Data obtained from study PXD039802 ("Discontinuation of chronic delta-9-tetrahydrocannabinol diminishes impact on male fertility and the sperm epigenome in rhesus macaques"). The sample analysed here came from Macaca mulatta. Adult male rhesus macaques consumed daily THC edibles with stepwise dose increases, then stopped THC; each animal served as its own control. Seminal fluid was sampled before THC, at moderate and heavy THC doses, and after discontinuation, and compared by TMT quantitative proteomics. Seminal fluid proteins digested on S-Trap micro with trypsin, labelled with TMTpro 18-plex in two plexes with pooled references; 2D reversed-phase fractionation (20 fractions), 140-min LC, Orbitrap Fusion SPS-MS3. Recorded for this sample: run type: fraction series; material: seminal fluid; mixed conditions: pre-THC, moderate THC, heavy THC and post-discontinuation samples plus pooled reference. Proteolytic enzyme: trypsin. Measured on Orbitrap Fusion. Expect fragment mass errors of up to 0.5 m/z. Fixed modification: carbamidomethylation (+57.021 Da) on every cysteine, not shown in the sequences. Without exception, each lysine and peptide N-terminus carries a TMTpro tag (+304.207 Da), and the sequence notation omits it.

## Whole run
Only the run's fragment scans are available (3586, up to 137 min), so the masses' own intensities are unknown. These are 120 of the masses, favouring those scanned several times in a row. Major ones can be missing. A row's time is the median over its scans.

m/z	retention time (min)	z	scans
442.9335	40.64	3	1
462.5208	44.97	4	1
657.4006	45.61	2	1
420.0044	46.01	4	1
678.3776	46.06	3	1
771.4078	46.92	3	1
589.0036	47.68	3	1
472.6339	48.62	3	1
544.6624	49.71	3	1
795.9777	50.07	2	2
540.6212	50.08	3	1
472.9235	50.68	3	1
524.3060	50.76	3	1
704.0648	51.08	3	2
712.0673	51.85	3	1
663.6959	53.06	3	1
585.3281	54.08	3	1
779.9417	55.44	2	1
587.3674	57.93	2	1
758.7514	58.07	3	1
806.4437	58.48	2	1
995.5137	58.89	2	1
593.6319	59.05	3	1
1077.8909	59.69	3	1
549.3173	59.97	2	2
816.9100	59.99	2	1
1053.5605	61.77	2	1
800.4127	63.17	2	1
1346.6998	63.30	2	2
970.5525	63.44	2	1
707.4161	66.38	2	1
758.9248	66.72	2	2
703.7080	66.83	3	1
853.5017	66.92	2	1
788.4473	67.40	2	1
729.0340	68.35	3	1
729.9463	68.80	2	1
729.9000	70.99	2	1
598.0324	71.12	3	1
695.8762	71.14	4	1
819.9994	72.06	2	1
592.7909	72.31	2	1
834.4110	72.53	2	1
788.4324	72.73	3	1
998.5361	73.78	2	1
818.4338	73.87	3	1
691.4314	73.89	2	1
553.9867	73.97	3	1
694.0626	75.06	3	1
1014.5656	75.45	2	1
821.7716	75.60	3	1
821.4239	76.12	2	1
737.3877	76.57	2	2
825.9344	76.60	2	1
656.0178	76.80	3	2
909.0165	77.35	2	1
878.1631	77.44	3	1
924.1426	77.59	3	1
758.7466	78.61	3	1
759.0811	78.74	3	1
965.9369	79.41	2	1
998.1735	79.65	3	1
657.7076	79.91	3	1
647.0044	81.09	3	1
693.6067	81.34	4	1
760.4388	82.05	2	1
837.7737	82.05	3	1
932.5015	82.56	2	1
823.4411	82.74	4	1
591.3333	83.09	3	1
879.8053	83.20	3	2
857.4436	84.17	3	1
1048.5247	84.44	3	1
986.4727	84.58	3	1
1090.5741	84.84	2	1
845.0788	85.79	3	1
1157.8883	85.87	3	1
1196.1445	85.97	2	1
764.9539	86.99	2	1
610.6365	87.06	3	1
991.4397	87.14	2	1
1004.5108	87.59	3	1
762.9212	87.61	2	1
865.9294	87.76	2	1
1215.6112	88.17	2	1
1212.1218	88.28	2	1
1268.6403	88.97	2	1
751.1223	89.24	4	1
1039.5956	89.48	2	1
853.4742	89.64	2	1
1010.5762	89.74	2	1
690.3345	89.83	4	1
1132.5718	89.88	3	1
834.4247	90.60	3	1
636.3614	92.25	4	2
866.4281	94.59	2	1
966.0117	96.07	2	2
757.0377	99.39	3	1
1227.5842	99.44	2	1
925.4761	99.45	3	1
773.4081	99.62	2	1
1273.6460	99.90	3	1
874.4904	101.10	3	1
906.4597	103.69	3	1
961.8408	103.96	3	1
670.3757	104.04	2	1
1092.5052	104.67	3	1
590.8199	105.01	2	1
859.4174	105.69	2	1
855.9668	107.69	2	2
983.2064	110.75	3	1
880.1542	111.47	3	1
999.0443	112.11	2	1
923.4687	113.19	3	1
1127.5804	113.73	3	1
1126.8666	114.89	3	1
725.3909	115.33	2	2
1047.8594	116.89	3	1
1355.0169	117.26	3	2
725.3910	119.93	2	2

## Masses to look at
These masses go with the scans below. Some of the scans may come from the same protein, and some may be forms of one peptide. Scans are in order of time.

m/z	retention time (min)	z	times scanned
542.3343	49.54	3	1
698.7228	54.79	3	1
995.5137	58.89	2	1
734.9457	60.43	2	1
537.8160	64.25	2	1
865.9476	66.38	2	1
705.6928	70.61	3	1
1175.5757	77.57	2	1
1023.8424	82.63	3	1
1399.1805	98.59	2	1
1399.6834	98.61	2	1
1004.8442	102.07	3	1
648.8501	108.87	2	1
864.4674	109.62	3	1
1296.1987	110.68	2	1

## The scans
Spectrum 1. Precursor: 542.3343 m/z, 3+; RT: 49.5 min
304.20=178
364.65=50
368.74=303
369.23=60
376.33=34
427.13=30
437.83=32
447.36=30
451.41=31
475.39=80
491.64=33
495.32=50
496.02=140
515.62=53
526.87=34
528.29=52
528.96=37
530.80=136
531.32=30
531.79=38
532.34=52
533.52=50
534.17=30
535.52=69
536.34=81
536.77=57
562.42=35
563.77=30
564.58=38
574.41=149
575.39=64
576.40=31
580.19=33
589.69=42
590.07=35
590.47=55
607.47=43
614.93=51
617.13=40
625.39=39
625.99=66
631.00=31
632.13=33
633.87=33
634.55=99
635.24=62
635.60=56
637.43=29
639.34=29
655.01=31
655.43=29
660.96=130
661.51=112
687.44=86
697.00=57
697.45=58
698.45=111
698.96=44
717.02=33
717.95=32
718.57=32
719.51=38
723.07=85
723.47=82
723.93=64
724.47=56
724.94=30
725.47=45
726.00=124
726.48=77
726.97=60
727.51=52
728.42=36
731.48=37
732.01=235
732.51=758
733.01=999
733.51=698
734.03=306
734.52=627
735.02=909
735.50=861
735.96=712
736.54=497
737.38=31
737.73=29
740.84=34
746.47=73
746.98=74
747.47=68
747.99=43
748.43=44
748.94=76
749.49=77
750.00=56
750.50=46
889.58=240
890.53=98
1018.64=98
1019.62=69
Candidates, best first:
#1 AVVLSDEKR 90%
Protein: Desmocollin 3 (DSC3, F7DB50)
Labelled peaks:
- y3, 736.54
- y3++, 368.74
- b6, 889.58
- y2++, 304.20
- b3, 574.41
- b8++, 726.00
- b7, 1018.64
- b6 isotope, 890.53
- b4, 687.44
- p-H2O+++, 536.34
- b2, 475.39
- b7 isotope, 1019.62
- b3 isotope, 575.39
- y2, 607.47
- b1, 376.33
- y3 isotope, 737.38
- a2, 447.36

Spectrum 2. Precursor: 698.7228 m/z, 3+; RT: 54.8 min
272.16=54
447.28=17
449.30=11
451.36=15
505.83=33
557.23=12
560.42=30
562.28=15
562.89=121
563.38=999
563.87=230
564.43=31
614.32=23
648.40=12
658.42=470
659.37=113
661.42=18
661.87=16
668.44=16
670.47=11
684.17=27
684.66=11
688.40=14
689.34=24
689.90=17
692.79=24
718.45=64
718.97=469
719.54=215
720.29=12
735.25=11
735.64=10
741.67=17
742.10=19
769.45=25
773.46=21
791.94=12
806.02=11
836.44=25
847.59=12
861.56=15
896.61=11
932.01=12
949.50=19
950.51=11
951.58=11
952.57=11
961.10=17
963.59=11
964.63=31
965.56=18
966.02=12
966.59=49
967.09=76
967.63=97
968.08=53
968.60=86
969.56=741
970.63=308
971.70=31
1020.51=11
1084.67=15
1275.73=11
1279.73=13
Candidates, best first:
#1 KCLDPVDTPSPTR 99%
Protein: WAP four-disulfide core domain protein 5 (SLPI, A0A5F7ZQ54)
Labelled peaks:
- b4++, 563.38
- y9, 969.56
- y6, 658.42
- b7++, 718.97
- y9 isotope, 970.63
- y6 isotope, 659.37
- b3++, 505.83
- b8++, 769.45
- p-H2O+++, 692.79
- y7, 773.46

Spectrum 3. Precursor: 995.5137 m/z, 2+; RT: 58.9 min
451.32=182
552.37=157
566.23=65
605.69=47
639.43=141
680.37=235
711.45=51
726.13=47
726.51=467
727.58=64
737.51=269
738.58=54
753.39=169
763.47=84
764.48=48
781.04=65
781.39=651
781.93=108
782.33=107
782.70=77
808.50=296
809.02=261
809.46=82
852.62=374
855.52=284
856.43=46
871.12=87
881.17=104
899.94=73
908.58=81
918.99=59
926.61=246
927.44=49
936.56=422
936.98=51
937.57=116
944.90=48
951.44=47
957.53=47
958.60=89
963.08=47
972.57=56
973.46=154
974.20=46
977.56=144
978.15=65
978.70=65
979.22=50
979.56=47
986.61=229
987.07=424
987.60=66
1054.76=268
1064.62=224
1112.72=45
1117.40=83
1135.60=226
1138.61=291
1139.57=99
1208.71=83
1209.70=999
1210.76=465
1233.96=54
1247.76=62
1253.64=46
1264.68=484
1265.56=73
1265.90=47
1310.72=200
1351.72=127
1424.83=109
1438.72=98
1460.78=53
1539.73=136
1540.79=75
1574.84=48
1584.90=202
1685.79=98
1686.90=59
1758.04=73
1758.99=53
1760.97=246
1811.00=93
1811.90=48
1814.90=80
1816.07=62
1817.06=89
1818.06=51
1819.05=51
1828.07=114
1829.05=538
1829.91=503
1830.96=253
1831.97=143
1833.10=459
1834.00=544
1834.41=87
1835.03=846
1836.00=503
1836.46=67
Candidates, best first:
#1 TCNTPWAESSTK 99%
Protein: Dipeptidase 3 (DPEP3, F7G4B9)
Labelled peaks:
- y8, 1209.70
- b4, 781.39
- b8, 1264.68
- y4, 726.51
- y8 isotope, 1210.76
- y5, 855.52
- y6, 926.61
- b3, 680.37
- p-H2O++, 986.61
- b7, 1135.60
- b6, 1064.62
- y11, 1584.90
- y9, 1310.72
- y1, 451.32
- a4, 753.39
- y2, 552.37
- y3, 639.43
- b11, 1539.73
- b9, 1351.72
- y10, 1424.83
- b10, 1438.72
- b4-H2O, 763.47
- y6-H2O, 908.58
- b11 isotope, 1540.79
- b8 isotope, 1265.56
- b2, 566.23
- y4 isotope, 727.58
- b8-NH3, 1247.76
- y6 isotope, 927.44
- y5 isotope, 856.43
- y7, 1112.72

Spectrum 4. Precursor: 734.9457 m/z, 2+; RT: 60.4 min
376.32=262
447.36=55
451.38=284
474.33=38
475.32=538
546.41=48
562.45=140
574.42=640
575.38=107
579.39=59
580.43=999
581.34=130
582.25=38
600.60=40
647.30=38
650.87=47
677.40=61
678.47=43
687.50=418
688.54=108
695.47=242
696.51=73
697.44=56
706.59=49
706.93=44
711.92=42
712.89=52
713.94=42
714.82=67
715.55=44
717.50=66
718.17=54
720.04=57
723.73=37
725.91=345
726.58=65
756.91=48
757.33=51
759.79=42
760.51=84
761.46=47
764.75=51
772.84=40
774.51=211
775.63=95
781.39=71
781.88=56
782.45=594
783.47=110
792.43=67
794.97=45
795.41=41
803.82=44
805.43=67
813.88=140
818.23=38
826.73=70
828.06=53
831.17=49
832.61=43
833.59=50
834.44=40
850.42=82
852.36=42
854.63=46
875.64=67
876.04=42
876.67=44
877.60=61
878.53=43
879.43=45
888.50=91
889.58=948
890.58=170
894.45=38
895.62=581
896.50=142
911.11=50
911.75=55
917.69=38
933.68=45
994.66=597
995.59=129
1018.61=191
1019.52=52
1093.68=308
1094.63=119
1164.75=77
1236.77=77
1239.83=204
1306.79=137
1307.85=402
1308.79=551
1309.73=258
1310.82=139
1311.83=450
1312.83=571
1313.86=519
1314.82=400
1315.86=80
Relative to scan 1, the neutral mass is about 156.10 Da lighter. The peaks in common include scan 1's b1, b2, b3, b4, b6 and b7. Shifted by that mass: that scan's y2 to 451.38 (y1 here), y3 to 580.43 (y2 here).
Candidates, best first:
#1 AVVLSDEK 99%
Protein: Desmocollin 3 (DSC3, F7DB50)
Labelled peaks:
- y2, 580.43
- b6, 889.58
- b3, 574.42
- y6, 994.66
- y4, 782.45
- y5, 895.62
- b2, 475.32
- b4, 687.50
- p-H2O++, 725.91
- y7, 1093.68
- y1, 451.38
- b1, 376.32
- y3, 695.47
- b5, 774.51
- b7, 1018.61
- b6 isotope, 890.58
- y5 isotope, 896.50
- y2-H2O, 562.45
- y2 isotope, 581.34
- y6 isotope, 995.59
- y7 isotope, 1094.63
- y4 isotope, 783.47
- b4 isotope, 688.54
- b3 isotope, 575.38
- b5 isotope, 775.63
- y3 isotope, 696.51
- y3-H2O, 677.40
- y5-H2O, 877.60
- a2, 447.36
- b7 isotope, 1019.52
- a3, 546.41

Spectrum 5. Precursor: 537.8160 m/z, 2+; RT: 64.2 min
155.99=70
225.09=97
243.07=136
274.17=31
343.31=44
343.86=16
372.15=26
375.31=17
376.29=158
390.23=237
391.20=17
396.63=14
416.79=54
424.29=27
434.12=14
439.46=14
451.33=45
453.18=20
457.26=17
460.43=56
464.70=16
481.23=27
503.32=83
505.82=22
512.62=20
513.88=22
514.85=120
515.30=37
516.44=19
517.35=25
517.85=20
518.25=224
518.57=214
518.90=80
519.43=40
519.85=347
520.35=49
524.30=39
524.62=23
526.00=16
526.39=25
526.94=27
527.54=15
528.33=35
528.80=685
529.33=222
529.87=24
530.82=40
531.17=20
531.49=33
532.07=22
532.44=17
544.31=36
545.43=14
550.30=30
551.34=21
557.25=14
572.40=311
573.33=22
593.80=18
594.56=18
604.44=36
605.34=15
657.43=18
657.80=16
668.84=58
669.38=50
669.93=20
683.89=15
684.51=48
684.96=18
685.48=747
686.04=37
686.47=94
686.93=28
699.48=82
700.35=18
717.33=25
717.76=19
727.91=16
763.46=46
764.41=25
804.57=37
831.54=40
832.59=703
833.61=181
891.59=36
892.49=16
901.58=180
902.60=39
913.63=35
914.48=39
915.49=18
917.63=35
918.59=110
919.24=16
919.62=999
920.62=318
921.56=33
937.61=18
Candidates, best first:
#1 APVIFSH 98%
Protein: Dipeptidase 3 (DPEP3, F7G4B9)
Labelled peaks:
- b6, 919.62
- b4, 685.48
- b5, 832.59
- p-H2O++, 528.80
- b6 isotope, 920.62
- b3, 572.40
- y3, 390.23
- b5 isotope, 833.61
- b6-H2O, 901.58
- b1, 376.29
- y2, 243.07
- y2-H2O, 225.09
- y4, 503.32
- y6, 699.48
- b6-H2O isotope, 902.60
- a5, 804.57
- a6, 891.59
- b3 isotope, 573.33
- y6 isotope, 700.35
- y3 isotope, 391.20

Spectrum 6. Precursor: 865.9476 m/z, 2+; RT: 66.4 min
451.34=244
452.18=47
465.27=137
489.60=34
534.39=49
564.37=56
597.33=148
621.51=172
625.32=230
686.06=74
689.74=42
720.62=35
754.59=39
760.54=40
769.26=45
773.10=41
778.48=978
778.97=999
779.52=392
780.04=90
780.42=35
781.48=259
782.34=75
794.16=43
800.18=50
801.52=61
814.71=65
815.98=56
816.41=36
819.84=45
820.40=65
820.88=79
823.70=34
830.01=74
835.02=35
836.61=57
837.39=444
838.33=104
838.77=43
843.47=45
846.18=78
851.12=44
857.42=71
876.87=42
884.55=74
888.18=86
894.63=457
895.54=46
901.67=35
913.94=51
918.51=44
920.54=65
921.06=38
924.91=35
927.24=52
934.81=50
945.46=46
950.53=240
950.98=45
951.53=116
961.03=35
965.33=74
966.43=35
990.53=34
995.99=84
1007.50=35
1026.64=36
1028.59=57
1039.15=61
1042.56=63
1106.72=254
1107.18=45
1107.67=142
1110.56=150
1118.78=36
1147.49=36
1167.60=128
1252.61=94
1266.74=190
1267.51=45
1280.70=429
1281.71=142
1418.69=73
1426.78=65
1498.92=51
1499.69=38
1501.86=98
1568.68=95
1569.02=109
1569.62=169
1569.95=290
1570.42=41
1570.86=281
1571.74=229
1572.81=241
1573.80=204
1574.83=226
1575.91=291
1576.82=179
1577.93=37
Candidates, best first:
#1 CCPDICGIK 99%
Protein: WAP four-disulfide core domain protein 5 (SLPI, A0A5F7ZQ54)
Labelled peaks:
- y5, 894.63
- b4, 837.39
- b8, 1280.70
- y4, 781.48
- y7, 1106.72
- y1, 451.34
- b5, 950.53
- b2, 625.32
- y8, 1266.74
- y3, 621.51
- b6, 1110.56
- a2, 597.33
- b8 isotope, 1281.71
- b1, 465.27
- b7, 1167.60
- b4 isotope, 838.33
- a8, 1252.61
- y4 isotope, 782.34
- y1 isotope, 452.18
- y5 isotope, 895.54

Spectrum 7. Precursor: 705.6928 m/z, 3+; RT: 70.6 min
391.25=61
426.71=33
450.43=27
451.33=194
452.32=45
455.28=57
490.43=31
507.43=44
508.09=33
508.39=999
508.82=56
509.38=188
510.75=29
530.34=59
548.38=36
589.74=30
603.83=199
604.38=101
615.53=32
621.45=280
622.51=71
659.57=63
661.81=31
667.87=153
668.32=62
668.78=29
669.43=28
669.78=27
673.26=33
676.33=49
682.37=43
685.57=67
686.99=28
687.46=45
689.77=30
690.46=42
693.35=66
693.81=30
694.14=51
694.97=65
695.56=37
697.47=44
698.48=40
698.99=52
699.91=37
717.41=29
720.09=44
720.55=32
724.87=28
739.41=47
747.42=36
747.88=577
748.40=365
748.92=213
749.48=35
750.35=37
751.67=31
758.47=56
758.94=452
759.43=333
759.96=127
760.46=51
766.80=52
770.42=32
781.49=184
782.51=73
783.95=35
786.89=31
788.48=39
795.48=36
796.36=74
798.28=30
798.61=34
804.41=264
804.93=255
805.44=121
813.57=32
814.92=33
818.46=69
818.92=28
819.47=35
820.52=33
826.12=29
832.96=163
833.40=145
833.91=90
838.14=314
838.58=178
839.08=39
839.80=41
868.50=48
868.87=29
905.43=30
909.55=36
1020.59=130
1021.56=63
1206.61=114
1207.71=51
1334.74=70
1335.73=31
Candidates, best first:
#1 PQCQSDWQCLGK 99%
Protein: WAP four-disulfide core domain protein 5 (SLPI, A0A5F7ZQ54)
Labelled peaks:
- y2, 508.39
- b9++, 747.88
- y3, 621.45
- b10++, 804.41
- b7++, 603.83
- y1, 451.33
- y4, 781.49
- b11++, 832.96
- b8++, 667.87
- b6, 1020.59
- b7, 1206.61
- y4 isotope, 782.51
- y3 isotope, 622.51
- b8, 1334.74
- b4, 818.46
- b6 isotope, 1021.56
- b2, 530.34
- b7 isotope, 1207.71
- y1 isotope, 452.32
- b3, 690.46
- y6++, 548.38
- y5, 909.55
- b8 isotope, 1335.73
- b5, 905.43

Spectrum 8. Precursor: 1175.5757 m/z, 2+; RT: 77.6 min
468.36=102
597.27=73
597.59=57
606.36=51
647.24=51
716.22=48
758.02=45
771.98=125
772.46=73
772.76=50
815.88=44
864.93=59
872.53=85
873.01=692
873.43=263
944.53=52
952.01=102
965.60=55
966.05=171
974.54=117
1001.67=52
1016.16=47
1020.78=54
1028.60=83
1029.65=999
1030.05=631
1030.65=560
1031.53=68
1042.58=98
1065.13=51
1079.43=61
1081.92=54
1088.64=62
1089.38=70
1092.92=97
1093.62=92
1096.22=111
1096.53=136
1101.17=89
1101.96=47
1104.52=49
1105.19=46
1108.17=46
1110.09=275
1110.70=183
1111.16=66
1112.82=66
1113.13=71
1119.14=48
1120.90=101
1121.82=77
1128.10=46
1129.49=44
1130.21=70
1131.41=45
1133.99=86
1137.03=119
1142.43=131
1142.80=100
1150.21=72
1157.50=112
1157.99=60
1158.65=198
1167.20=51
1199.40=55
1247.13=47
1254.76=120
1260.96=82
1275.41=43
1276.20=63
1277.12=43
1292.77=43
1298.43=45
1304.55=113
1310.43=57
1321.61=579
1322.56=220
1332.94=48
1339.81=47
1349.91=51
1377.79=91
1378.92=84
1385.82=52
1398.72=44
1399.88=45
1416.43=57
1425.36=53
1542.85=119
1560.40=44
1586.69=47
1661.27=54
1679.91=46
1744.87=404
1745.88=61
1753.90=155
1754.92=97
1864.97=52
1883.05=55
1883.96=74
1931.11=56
Candidates, best first:
#1 YEKPQCQSDWQCL 99%
Protein: WAP four-disulfide core domain protein 5 (SLPI, A0A5F7ZQ54)
Labelled peaks:
- b3, 1029.65
- b9++, 873.01
- b11++, 1030.05
- y10, 1321.61
- b9, 1744.87
- b12++, 1110.09
- y10 isotope, 1322.56
- b10++, 966.05
- y11, 1753.90
- y8, 1096.53
- b7++, 771.98
- b5, 1254.76
- b7, 1542.85
- y10-NH3, 1304.55
- b1, 468.36
- y11 isotope, 1754.92
- y12 isotope, 1883.96
- b2, 597.27
- y8-NH3, 1079.43
- b9 isotope, 1745.88
- b10, 1931.11
- y12, 1883.05
- y12-H2O, 1864.97
- a3, 1001.67
- y4, 606.36

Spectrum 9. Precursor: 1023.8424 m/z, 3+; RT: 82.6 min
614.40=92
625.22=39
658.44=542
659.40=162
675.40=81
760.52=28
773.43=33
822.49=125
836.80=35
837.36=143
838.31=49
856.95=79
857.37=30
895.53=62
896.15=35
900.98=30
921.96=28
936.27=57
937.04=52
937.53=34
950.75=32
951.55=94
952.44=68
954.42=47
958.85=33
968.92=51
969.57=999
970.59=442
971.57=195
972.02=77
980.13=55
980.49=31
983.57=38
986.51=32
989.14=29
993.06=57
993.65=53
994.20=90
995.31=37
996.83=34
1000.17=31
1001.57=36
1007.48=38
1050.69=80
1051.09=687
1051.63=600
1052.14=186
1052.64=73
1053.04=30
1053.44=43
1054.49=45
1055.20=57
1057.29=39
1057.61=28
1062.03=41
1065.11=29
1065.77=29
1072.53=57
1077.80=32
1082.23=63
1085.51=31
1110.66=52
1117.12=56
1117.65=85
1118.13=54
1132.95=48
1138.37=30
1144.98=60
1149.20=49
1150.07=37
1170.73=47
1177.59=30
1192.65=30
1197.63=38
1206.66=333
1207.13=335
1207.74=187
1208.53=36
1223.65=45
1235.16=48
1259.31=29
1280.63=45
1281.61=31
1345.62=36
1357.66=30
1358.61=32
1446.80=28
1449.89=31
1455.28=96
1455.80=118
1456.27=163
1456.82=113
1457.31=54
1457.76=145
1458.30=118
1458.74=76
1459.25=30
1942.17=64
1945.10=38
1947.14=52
Against scan 2, the neutral mass is about 975.36 Da heavier. The peaks in common include scan 2's y6, y7 and y9. Shifted by that mass, divided by the ion's charge: that scan's b3++ to 993.65 (b11++ here), b4++ to 1051.09 (b12++ here), b7++ to 1206.66 (b15++ here).
Candidates, best first:
#1 CCPDICGIKCLDPVDTPSPTR 99%
Protein: WAP four-disulfide core domain protein 5 (SLPI, A0A5F7ZQ54)
Labelled peaks:
- y9, 969.57
- b12++, 1051.09
- y6, 658.44
- y9 isotope, 970.59
- b15++, 1206.66
- y6 isotope, 659.40
- b4, 837.36
- y9-H2O, 951.55
- y9-H2O isotope, 952.44
- y13++, 895.53
- y17++, 1117.12
- b11++, 993.65
- b6, 1110.66
- b4 isotope, 838.31
- b14++, 1149.20
- b8, 1280.63
- b2, 625.22
- y11, 1197.63
- y7, 773.43
- y12 isotope, 1358.61
- b8 isotope, 1281.61
- y12, 1357.66

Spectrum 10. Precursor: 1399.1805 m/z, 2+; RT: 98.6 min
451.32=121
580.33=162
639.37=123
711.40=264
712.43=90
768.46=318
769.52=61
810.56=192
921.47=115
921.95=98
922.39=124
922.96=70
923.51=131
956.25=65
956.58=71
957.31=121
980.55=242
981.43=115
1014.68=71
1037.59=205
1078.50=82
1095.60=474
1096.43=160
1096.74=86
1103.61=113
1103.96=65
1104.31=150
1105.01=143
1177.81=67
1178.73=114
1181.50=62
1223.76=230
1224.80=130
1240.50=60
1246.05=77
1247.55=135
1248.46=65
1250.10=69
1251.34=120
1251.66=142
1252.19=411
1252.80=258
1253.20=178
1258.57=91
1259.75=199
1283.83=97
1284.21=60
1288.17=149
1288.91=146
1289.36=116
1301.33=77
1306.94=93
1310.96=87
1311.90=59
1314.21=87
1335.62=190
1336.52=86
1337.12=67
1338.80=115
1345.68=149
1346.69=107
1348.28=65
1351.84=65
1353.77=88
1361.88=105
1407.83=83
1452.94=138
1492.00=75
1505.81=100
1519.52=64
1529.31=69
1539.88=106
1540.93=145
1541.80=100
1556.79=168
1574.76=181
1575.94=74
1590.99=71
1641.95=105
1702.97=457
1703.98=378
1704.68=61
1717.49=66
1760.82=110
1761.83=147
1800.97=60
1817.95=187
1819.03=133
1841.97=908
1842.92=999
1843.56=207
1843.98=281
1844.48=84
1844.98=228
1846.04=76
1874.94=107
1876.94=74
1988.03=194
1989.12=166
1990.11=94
Candidates, best first:
#1 GYNEPDDYSTQWNLVMEK 99%
Protein: Tetraspanin (EGK_10121, G7NL22)
Labelled peaks:
- b7, 1095.60
- y11, 1702.97
- y11 isotope, 1703.98
- b4, 768.46
- y3, 711.40
- b6, 980.55
- y7, 1223.76
- y6, 1037.59
- b14, 1988.03
- y4, 810.56
- y12, 1817.95
- b11, 1574.76
- b11-H2O, 1556.79
- b14 isotope, 1989.12
- y2, 580.33
- b7 isotope, 1096.43
- b9, 1345.68
- b12 isotope, 1761.83
- y9, 1452.94
- y12 isotope, 1819.03
- y5, 923.51
- y7 isotope, 1224.80
- b3, 639.37
- y1, 451.32
- b6 isotope, 981.43
- b12, 1760.82
- b9 isotope, 1346.69
- b13, 1874.94
- y10, 1539.88
- b8, 1258.57
- y3 isotope, 712.43
- b7-NH3, 1078.50
- b11 isotope, 1575.94
- y8, 1351.84
- b4 isotope, 769.52
- b8-H2O, 1240.50
- y12-NH3, 1800.97

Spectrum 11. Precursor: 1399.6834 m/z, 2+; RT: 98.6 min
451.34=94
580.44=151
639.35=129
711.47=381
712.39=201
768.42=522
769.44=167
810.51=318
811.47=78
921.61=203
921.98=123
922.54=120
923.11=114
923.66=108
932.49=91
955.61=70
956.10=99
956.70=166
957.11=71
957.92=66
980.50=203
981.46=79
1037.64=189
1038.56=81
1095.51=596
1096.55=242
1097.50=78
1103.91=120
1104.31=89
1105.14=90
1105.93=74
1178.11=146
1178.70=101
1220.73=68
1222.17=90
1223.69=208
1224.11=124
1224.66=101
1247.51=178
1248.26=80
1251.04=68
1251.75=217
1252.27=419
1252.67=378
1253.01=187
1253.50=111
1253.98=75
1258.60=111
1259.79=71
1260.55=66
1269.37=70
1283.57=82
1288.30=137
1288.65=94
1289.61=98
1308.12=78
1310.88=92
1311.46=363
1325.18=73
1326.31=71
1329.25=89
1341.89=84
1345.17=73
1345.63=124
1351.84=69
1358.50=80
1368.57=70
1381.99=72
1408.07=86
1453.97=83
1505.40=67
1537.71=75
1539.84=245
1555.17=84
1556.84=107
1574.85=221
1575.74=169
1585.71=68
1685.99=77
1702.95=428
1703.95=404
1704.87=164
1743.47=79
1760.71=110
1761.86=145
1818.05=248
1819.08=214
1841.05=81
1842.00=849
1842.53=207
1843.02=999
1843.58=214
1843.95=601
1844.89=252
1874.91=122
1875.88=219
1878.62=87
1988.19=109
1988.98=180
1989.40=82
Candidates, best first:
#1 GYNEPDDYSTQWNLVMEK isolated at M+1 98%
Protein: Tetraspanin (EGK_10121, G7NL22)
Labelled peaks:
- b7, 1095.51
- b4, 768.42
- y11, 1702.95
- y11 isotope, 1703.95
- y3, 711.47
- y4, 810.51
- y12, 1818.05
- y10, 1539.84
- b7 isotope, 1096.55
- b11, 1574.85
- y12 isotope, 1819.08
- y7, 1223.69
- b6, 980.50
- y3 isotope, 712.39
- y6, 1037.64
- b11 isotope, 1575.74
- b4 isotope, 769.44
- y2, 580.44
- b12 isotope, 1761.86
- b3, 639.35
- b9, 1345.63
- b13, 1874.91
- b8, 1258.60
- b12, 1760.71
- y1, 451.34
- y6 isotope, 1038.56
- b6 isotope, 981.46
- y4 isotope, 811.47
- y11-NH3, 1685.99
- b8 isotope, 1259.79
- y8, 1351.84

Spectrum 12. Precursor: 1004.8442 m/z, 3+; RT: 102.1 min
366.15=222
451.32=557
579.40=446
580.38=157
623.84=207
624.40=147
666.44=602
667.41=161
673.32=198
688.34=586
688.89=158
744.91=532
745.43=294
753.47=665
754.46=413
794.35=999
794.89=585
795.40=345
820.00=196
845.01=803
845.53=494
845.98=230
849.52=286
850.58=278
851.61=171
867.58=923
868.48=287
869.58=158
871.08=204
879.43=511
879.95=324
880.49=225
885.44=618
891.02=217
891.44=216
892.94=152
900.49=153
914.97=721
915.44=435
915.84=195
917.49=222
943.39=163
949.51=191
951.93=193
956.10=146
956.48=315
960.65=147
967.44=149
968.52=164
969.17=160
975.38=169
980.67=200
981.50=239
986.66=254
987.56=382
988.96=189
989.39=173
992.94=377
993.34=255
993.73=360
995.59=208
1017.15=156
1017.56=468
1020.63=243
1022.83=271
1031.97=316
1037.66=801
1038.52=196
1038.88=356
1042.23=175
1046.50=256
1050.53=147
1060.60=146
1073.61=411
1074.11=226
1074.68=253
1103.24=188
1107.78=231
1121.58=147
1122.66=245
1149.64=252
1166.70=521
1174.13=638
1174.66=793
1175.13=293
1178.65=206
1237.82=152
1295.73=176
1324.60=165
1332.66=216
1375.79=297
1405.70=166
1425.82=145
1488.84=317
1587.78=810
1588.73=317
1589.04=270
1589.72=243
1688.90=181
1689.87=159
Candidates, best first:
#1 MCASYSELELVTSAEGLNSSQK 99%
Protein: Dipeptidase 3 (DPEP3, F7G4B9)
Labelled peaks:
- b11++, 794.35
- y5, 867.58
- b11, 1587.78
- b12++, 845.01
- y7, 1037.66
- b14-H2O++, 914.97
- y4, 753.47
- y3, 666.44
- y1, 451.32
- y8, 1166.70
- b13-H2O++, 879.43
- y2, 579.40
- b17++, 1073.61
- b10, 1488.84
- b11 isotope, 1588.73
- b9, 1375.79
- y5 isotope, 868.48
- y5-H2O, 849.52
- y8-NH3, 1149.64
- y7-NH3, 1020.63
- b5, 917.49
- y6, 980.67
- y7 isotope, 1038.52
- b15++, 988.96
- b12, 1688.90
- y10, 1324.60
- b12 isotope, 1689.87
- y2 isotope, 580.38
- b16++, 1017.15
- y9, 1237.82
- y11, 1425.82

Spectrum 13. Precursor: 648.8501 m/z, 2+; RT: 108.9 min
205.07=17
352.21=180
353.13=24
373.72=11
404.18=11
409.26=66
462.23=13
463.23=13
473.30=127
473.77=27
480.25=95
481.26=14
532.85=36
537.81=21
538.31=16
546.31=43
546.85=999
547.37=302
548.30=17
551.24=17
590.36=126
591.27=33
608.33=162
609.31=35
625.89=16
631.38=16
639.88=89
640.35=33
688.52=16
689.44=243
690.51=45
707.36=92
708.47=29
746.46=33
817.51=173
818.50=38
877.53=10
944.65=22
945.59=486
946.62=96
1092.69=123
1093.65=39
Candidates, best first:
#1 DGLVGAQFW 99%
Protein: Dipeptidase 3 (DPEP3, F7G4B9)
Labelled peaks:
- b7, 945.59
- b4, 689.44
- y2, 352.21
- b6, 817.51
- y5, 608.33
- b3, 590.36
- b8, 1092.69
- b7 isotope, 946.62
- y3, 480.25
- y6, 707.36
- p-H2O++, 639.88
- b4 isotope, 690.51
- b8 isotope, 1093.65
- b6 isotope, 818.50
- y5 isotope, 609.31
- b5, 746.46
- y6 isotope, 708.47
- y2 isotope, 353.13
- y3 isotope, 481.26
- y3-H2O, 462.23

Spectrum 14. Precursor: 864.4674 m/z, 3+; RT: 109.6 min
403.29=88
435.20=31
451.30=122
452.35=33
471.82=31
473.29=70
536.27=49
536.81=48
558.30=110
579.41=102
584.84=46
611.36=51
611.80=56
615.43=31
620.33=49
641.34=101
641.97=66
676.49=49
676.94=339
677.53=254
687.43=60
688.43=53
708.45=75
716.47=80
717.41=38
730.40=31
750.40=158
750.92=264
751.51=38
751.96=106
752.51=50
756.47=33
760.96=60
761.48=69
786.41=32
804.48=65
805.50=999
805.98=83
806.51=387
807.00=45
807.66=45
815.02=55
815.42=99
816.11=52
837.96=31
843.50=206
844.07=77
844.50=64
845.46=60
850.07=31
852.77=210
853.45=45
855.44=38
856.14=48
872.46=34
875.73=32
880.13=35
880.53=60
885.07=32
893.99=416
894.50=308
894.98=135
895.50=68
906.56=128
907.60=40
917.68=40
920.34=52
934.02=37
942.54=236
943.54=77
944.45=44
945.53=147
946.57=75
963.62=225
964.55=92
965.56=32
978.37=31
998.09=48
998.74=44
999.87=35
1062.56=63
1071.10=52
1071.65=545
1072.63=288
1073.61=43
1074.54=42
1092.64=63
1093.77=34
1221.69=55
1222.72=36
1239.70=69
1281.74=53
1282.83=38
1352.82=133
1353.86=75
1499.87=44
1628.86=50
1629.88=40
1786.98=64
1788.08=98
Candidates, best first:
#1 DFYIVEPLAFEGTPEQK 99%
Protein: Beta-hexosaminidase (HEXA, F7GQ07)
Labelled peaks:
- y4, 805.50
- b6, 1071.65
- b13++, 893.99
- b9++, 676.94
- b6 isotope, 1072.63
- b5 or b14++, 942.54
- y6, 963.62
- b4, 843.50
- b10++, 750.40
- y6-H2O, 945.53
- b9, 1352.82
- y5, 906.56
- y1, 451.30
- y2, 579.41
- b8++, 641.34
- y6 isotope, 964.55
- y4++, 403.29
- b11-H2O++, 805.98
- y3, 708.45
- b9 isotope, 1353.86
- y8, 1239.70
- b13, 1786.98
- y7, 1092.64
- y11++, 760.96
- b11++, 815.02
- y8-H2O, 1221.69
- b8, 1281.74
- b16++, 1071.10
- b11, 1628.86
- y8++, 620.33
- b10, 1499.87
- y5 isotope, 907.60
- b11 isotope, 1629.88
- b8 isotope, 1282.83
- y8-H2O isotope, 1222.72
- y7 isotope, 1093.77
- y1 isotope, 452.35
- b3, 730.40

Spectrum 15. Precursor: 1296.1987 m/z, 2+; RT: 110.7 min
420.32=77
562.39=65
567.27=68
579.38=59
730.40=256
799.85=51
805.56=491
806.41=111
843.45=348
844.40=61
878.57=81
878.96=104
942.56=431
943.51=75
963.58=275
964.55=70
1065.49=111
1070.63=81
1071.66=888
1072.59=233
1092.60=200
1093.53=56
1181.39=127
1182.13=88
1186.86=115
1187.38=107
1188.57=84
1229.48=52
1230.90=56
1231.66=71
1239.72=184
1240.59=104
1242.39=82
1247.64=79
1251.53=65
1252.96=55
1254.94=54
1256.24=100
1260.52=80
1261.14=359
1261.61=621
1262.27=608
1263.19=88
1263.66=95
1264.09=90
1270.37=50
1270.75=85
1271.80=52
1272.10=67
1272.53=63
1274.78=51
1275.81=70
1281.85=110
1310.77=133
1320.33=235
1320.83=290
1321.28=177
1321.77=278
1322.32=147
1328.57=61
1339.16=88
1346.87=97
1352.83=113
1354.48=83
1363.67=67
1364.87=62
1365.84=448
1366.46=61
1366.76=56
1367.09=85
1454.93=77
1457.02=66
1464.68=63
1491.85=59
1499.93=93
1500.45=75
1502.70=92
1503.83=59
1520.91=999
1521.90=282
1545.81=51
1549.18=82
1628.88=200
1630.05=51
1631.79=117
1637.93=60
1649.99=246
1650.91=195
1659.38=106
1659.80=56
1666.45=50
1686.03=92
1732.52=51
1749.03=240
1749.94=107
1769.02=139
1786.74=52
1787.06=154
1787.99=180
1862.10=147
Same neutral mass as scan 14, in a different charge state. Recurring here: scan 14's b10, b11, b13, y2, y4, y6, y7 and y8.
Candidates, best first:
#1 DFYIVEPLAFEGTPEQK 99%
Protein: Beta-hexosaminidase (HEXA, F7GQ07)
Labelled peaks:
- y11, 1520.91
- b6, 1071.66
- y4, 805.56
- b5, 942.56
- b4, 843.45
- y11 isotope, 1521.90
- y6, 963.58
- b3, 730.40
- y12, 1649.99
- y13, 1749.03
- b6 isotope, 1072.59
- y7, 1092.60
- b11, 1628.88
- y12 isotope, 1650.91
- y8, 1239.72
- b13 isotope, 1787.99
- b13, 1787.06
- y14, 1862.10
- b13-H2O, 1769.02
- y9, 1310.77
- b9, 1352.83
- y4 isotope, 806.41
- b8, 1281.85
- y13 isotope, 1749.94
- y8 isotope, 1240.59
- b8-H2O, 1263.66
- b10, 1499.93
- b12, 1686.03
- b1, 420.32
- b5 isotope, 943.51
- y6 isotope, 964.55
- b2, 567.27
- y2-NH3, 562.39
- b4 isotope, 844.40
- y2, 579.38
- y7 isotope, 1093.53
- b11 isotope, 1630.05

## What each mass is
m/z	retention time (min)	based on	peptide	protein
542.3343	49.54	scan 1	AVVLSDEKR	DSC3
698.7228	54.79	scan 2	KCLDPVDTPSPTR	SLPI
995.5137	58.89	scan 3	TCNTPWAESSTK	DPEP3
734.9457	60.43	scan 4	AVVLSDEK	DSC3
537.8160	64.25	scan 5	APVIFSH	DPEP3
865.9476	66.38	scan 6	CCPDICGIK	SLPI
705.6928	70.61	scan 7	PQCQSDWQCLGK	SLPI
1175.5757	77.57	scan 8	YEKPQCQSDWQCL	SLPI
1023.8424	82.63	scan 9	CCPDICGIKCLDPVDTPSPTR	SLPI
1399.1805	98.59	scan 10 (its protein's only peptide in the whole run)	GYNEPDDYSTQWNLVMEK	Tetraspanin (G7NL22) (rests on one peptide)
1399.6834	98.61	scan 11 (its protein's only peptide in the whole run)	GYNEPDDYSTQWNLVMEK isolated at M+1	Tetraspanin (G7NL22) (rests on one peptide)
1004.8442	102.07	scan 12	MCASYSELELVTSAEGLNSSQK	DPEP3
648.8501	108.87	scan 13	DGLVGAQFW	DPEP3
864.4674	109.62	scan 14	DFYIVEPLAFEGTPEQK	HEXA
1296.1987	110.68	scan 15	DFYIVEPLAFEGTPEQK	HEXA

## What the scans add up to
- Scans 1 and 4: 2 peptides of Desmocollin 3 (DSC3, F7DB50). These scans cover residues 84-92 of its 896 residues.
- Scans 2, 6, 7, 8 and 9: 5 peptides of WAP four-disulfide core domain protein 5 (SLPI, A0A5F7ZQ54). These scans cover residues 46-60 and 63-83 of its 132 residues.
- Scans 3, 5, 12 and 13: 4 peptides of Dipeptidase 3 (DPEP3, F7G4B9). These scans cover residues 157-165, 192-213, 249-260 and 309-315 of its 513 residues.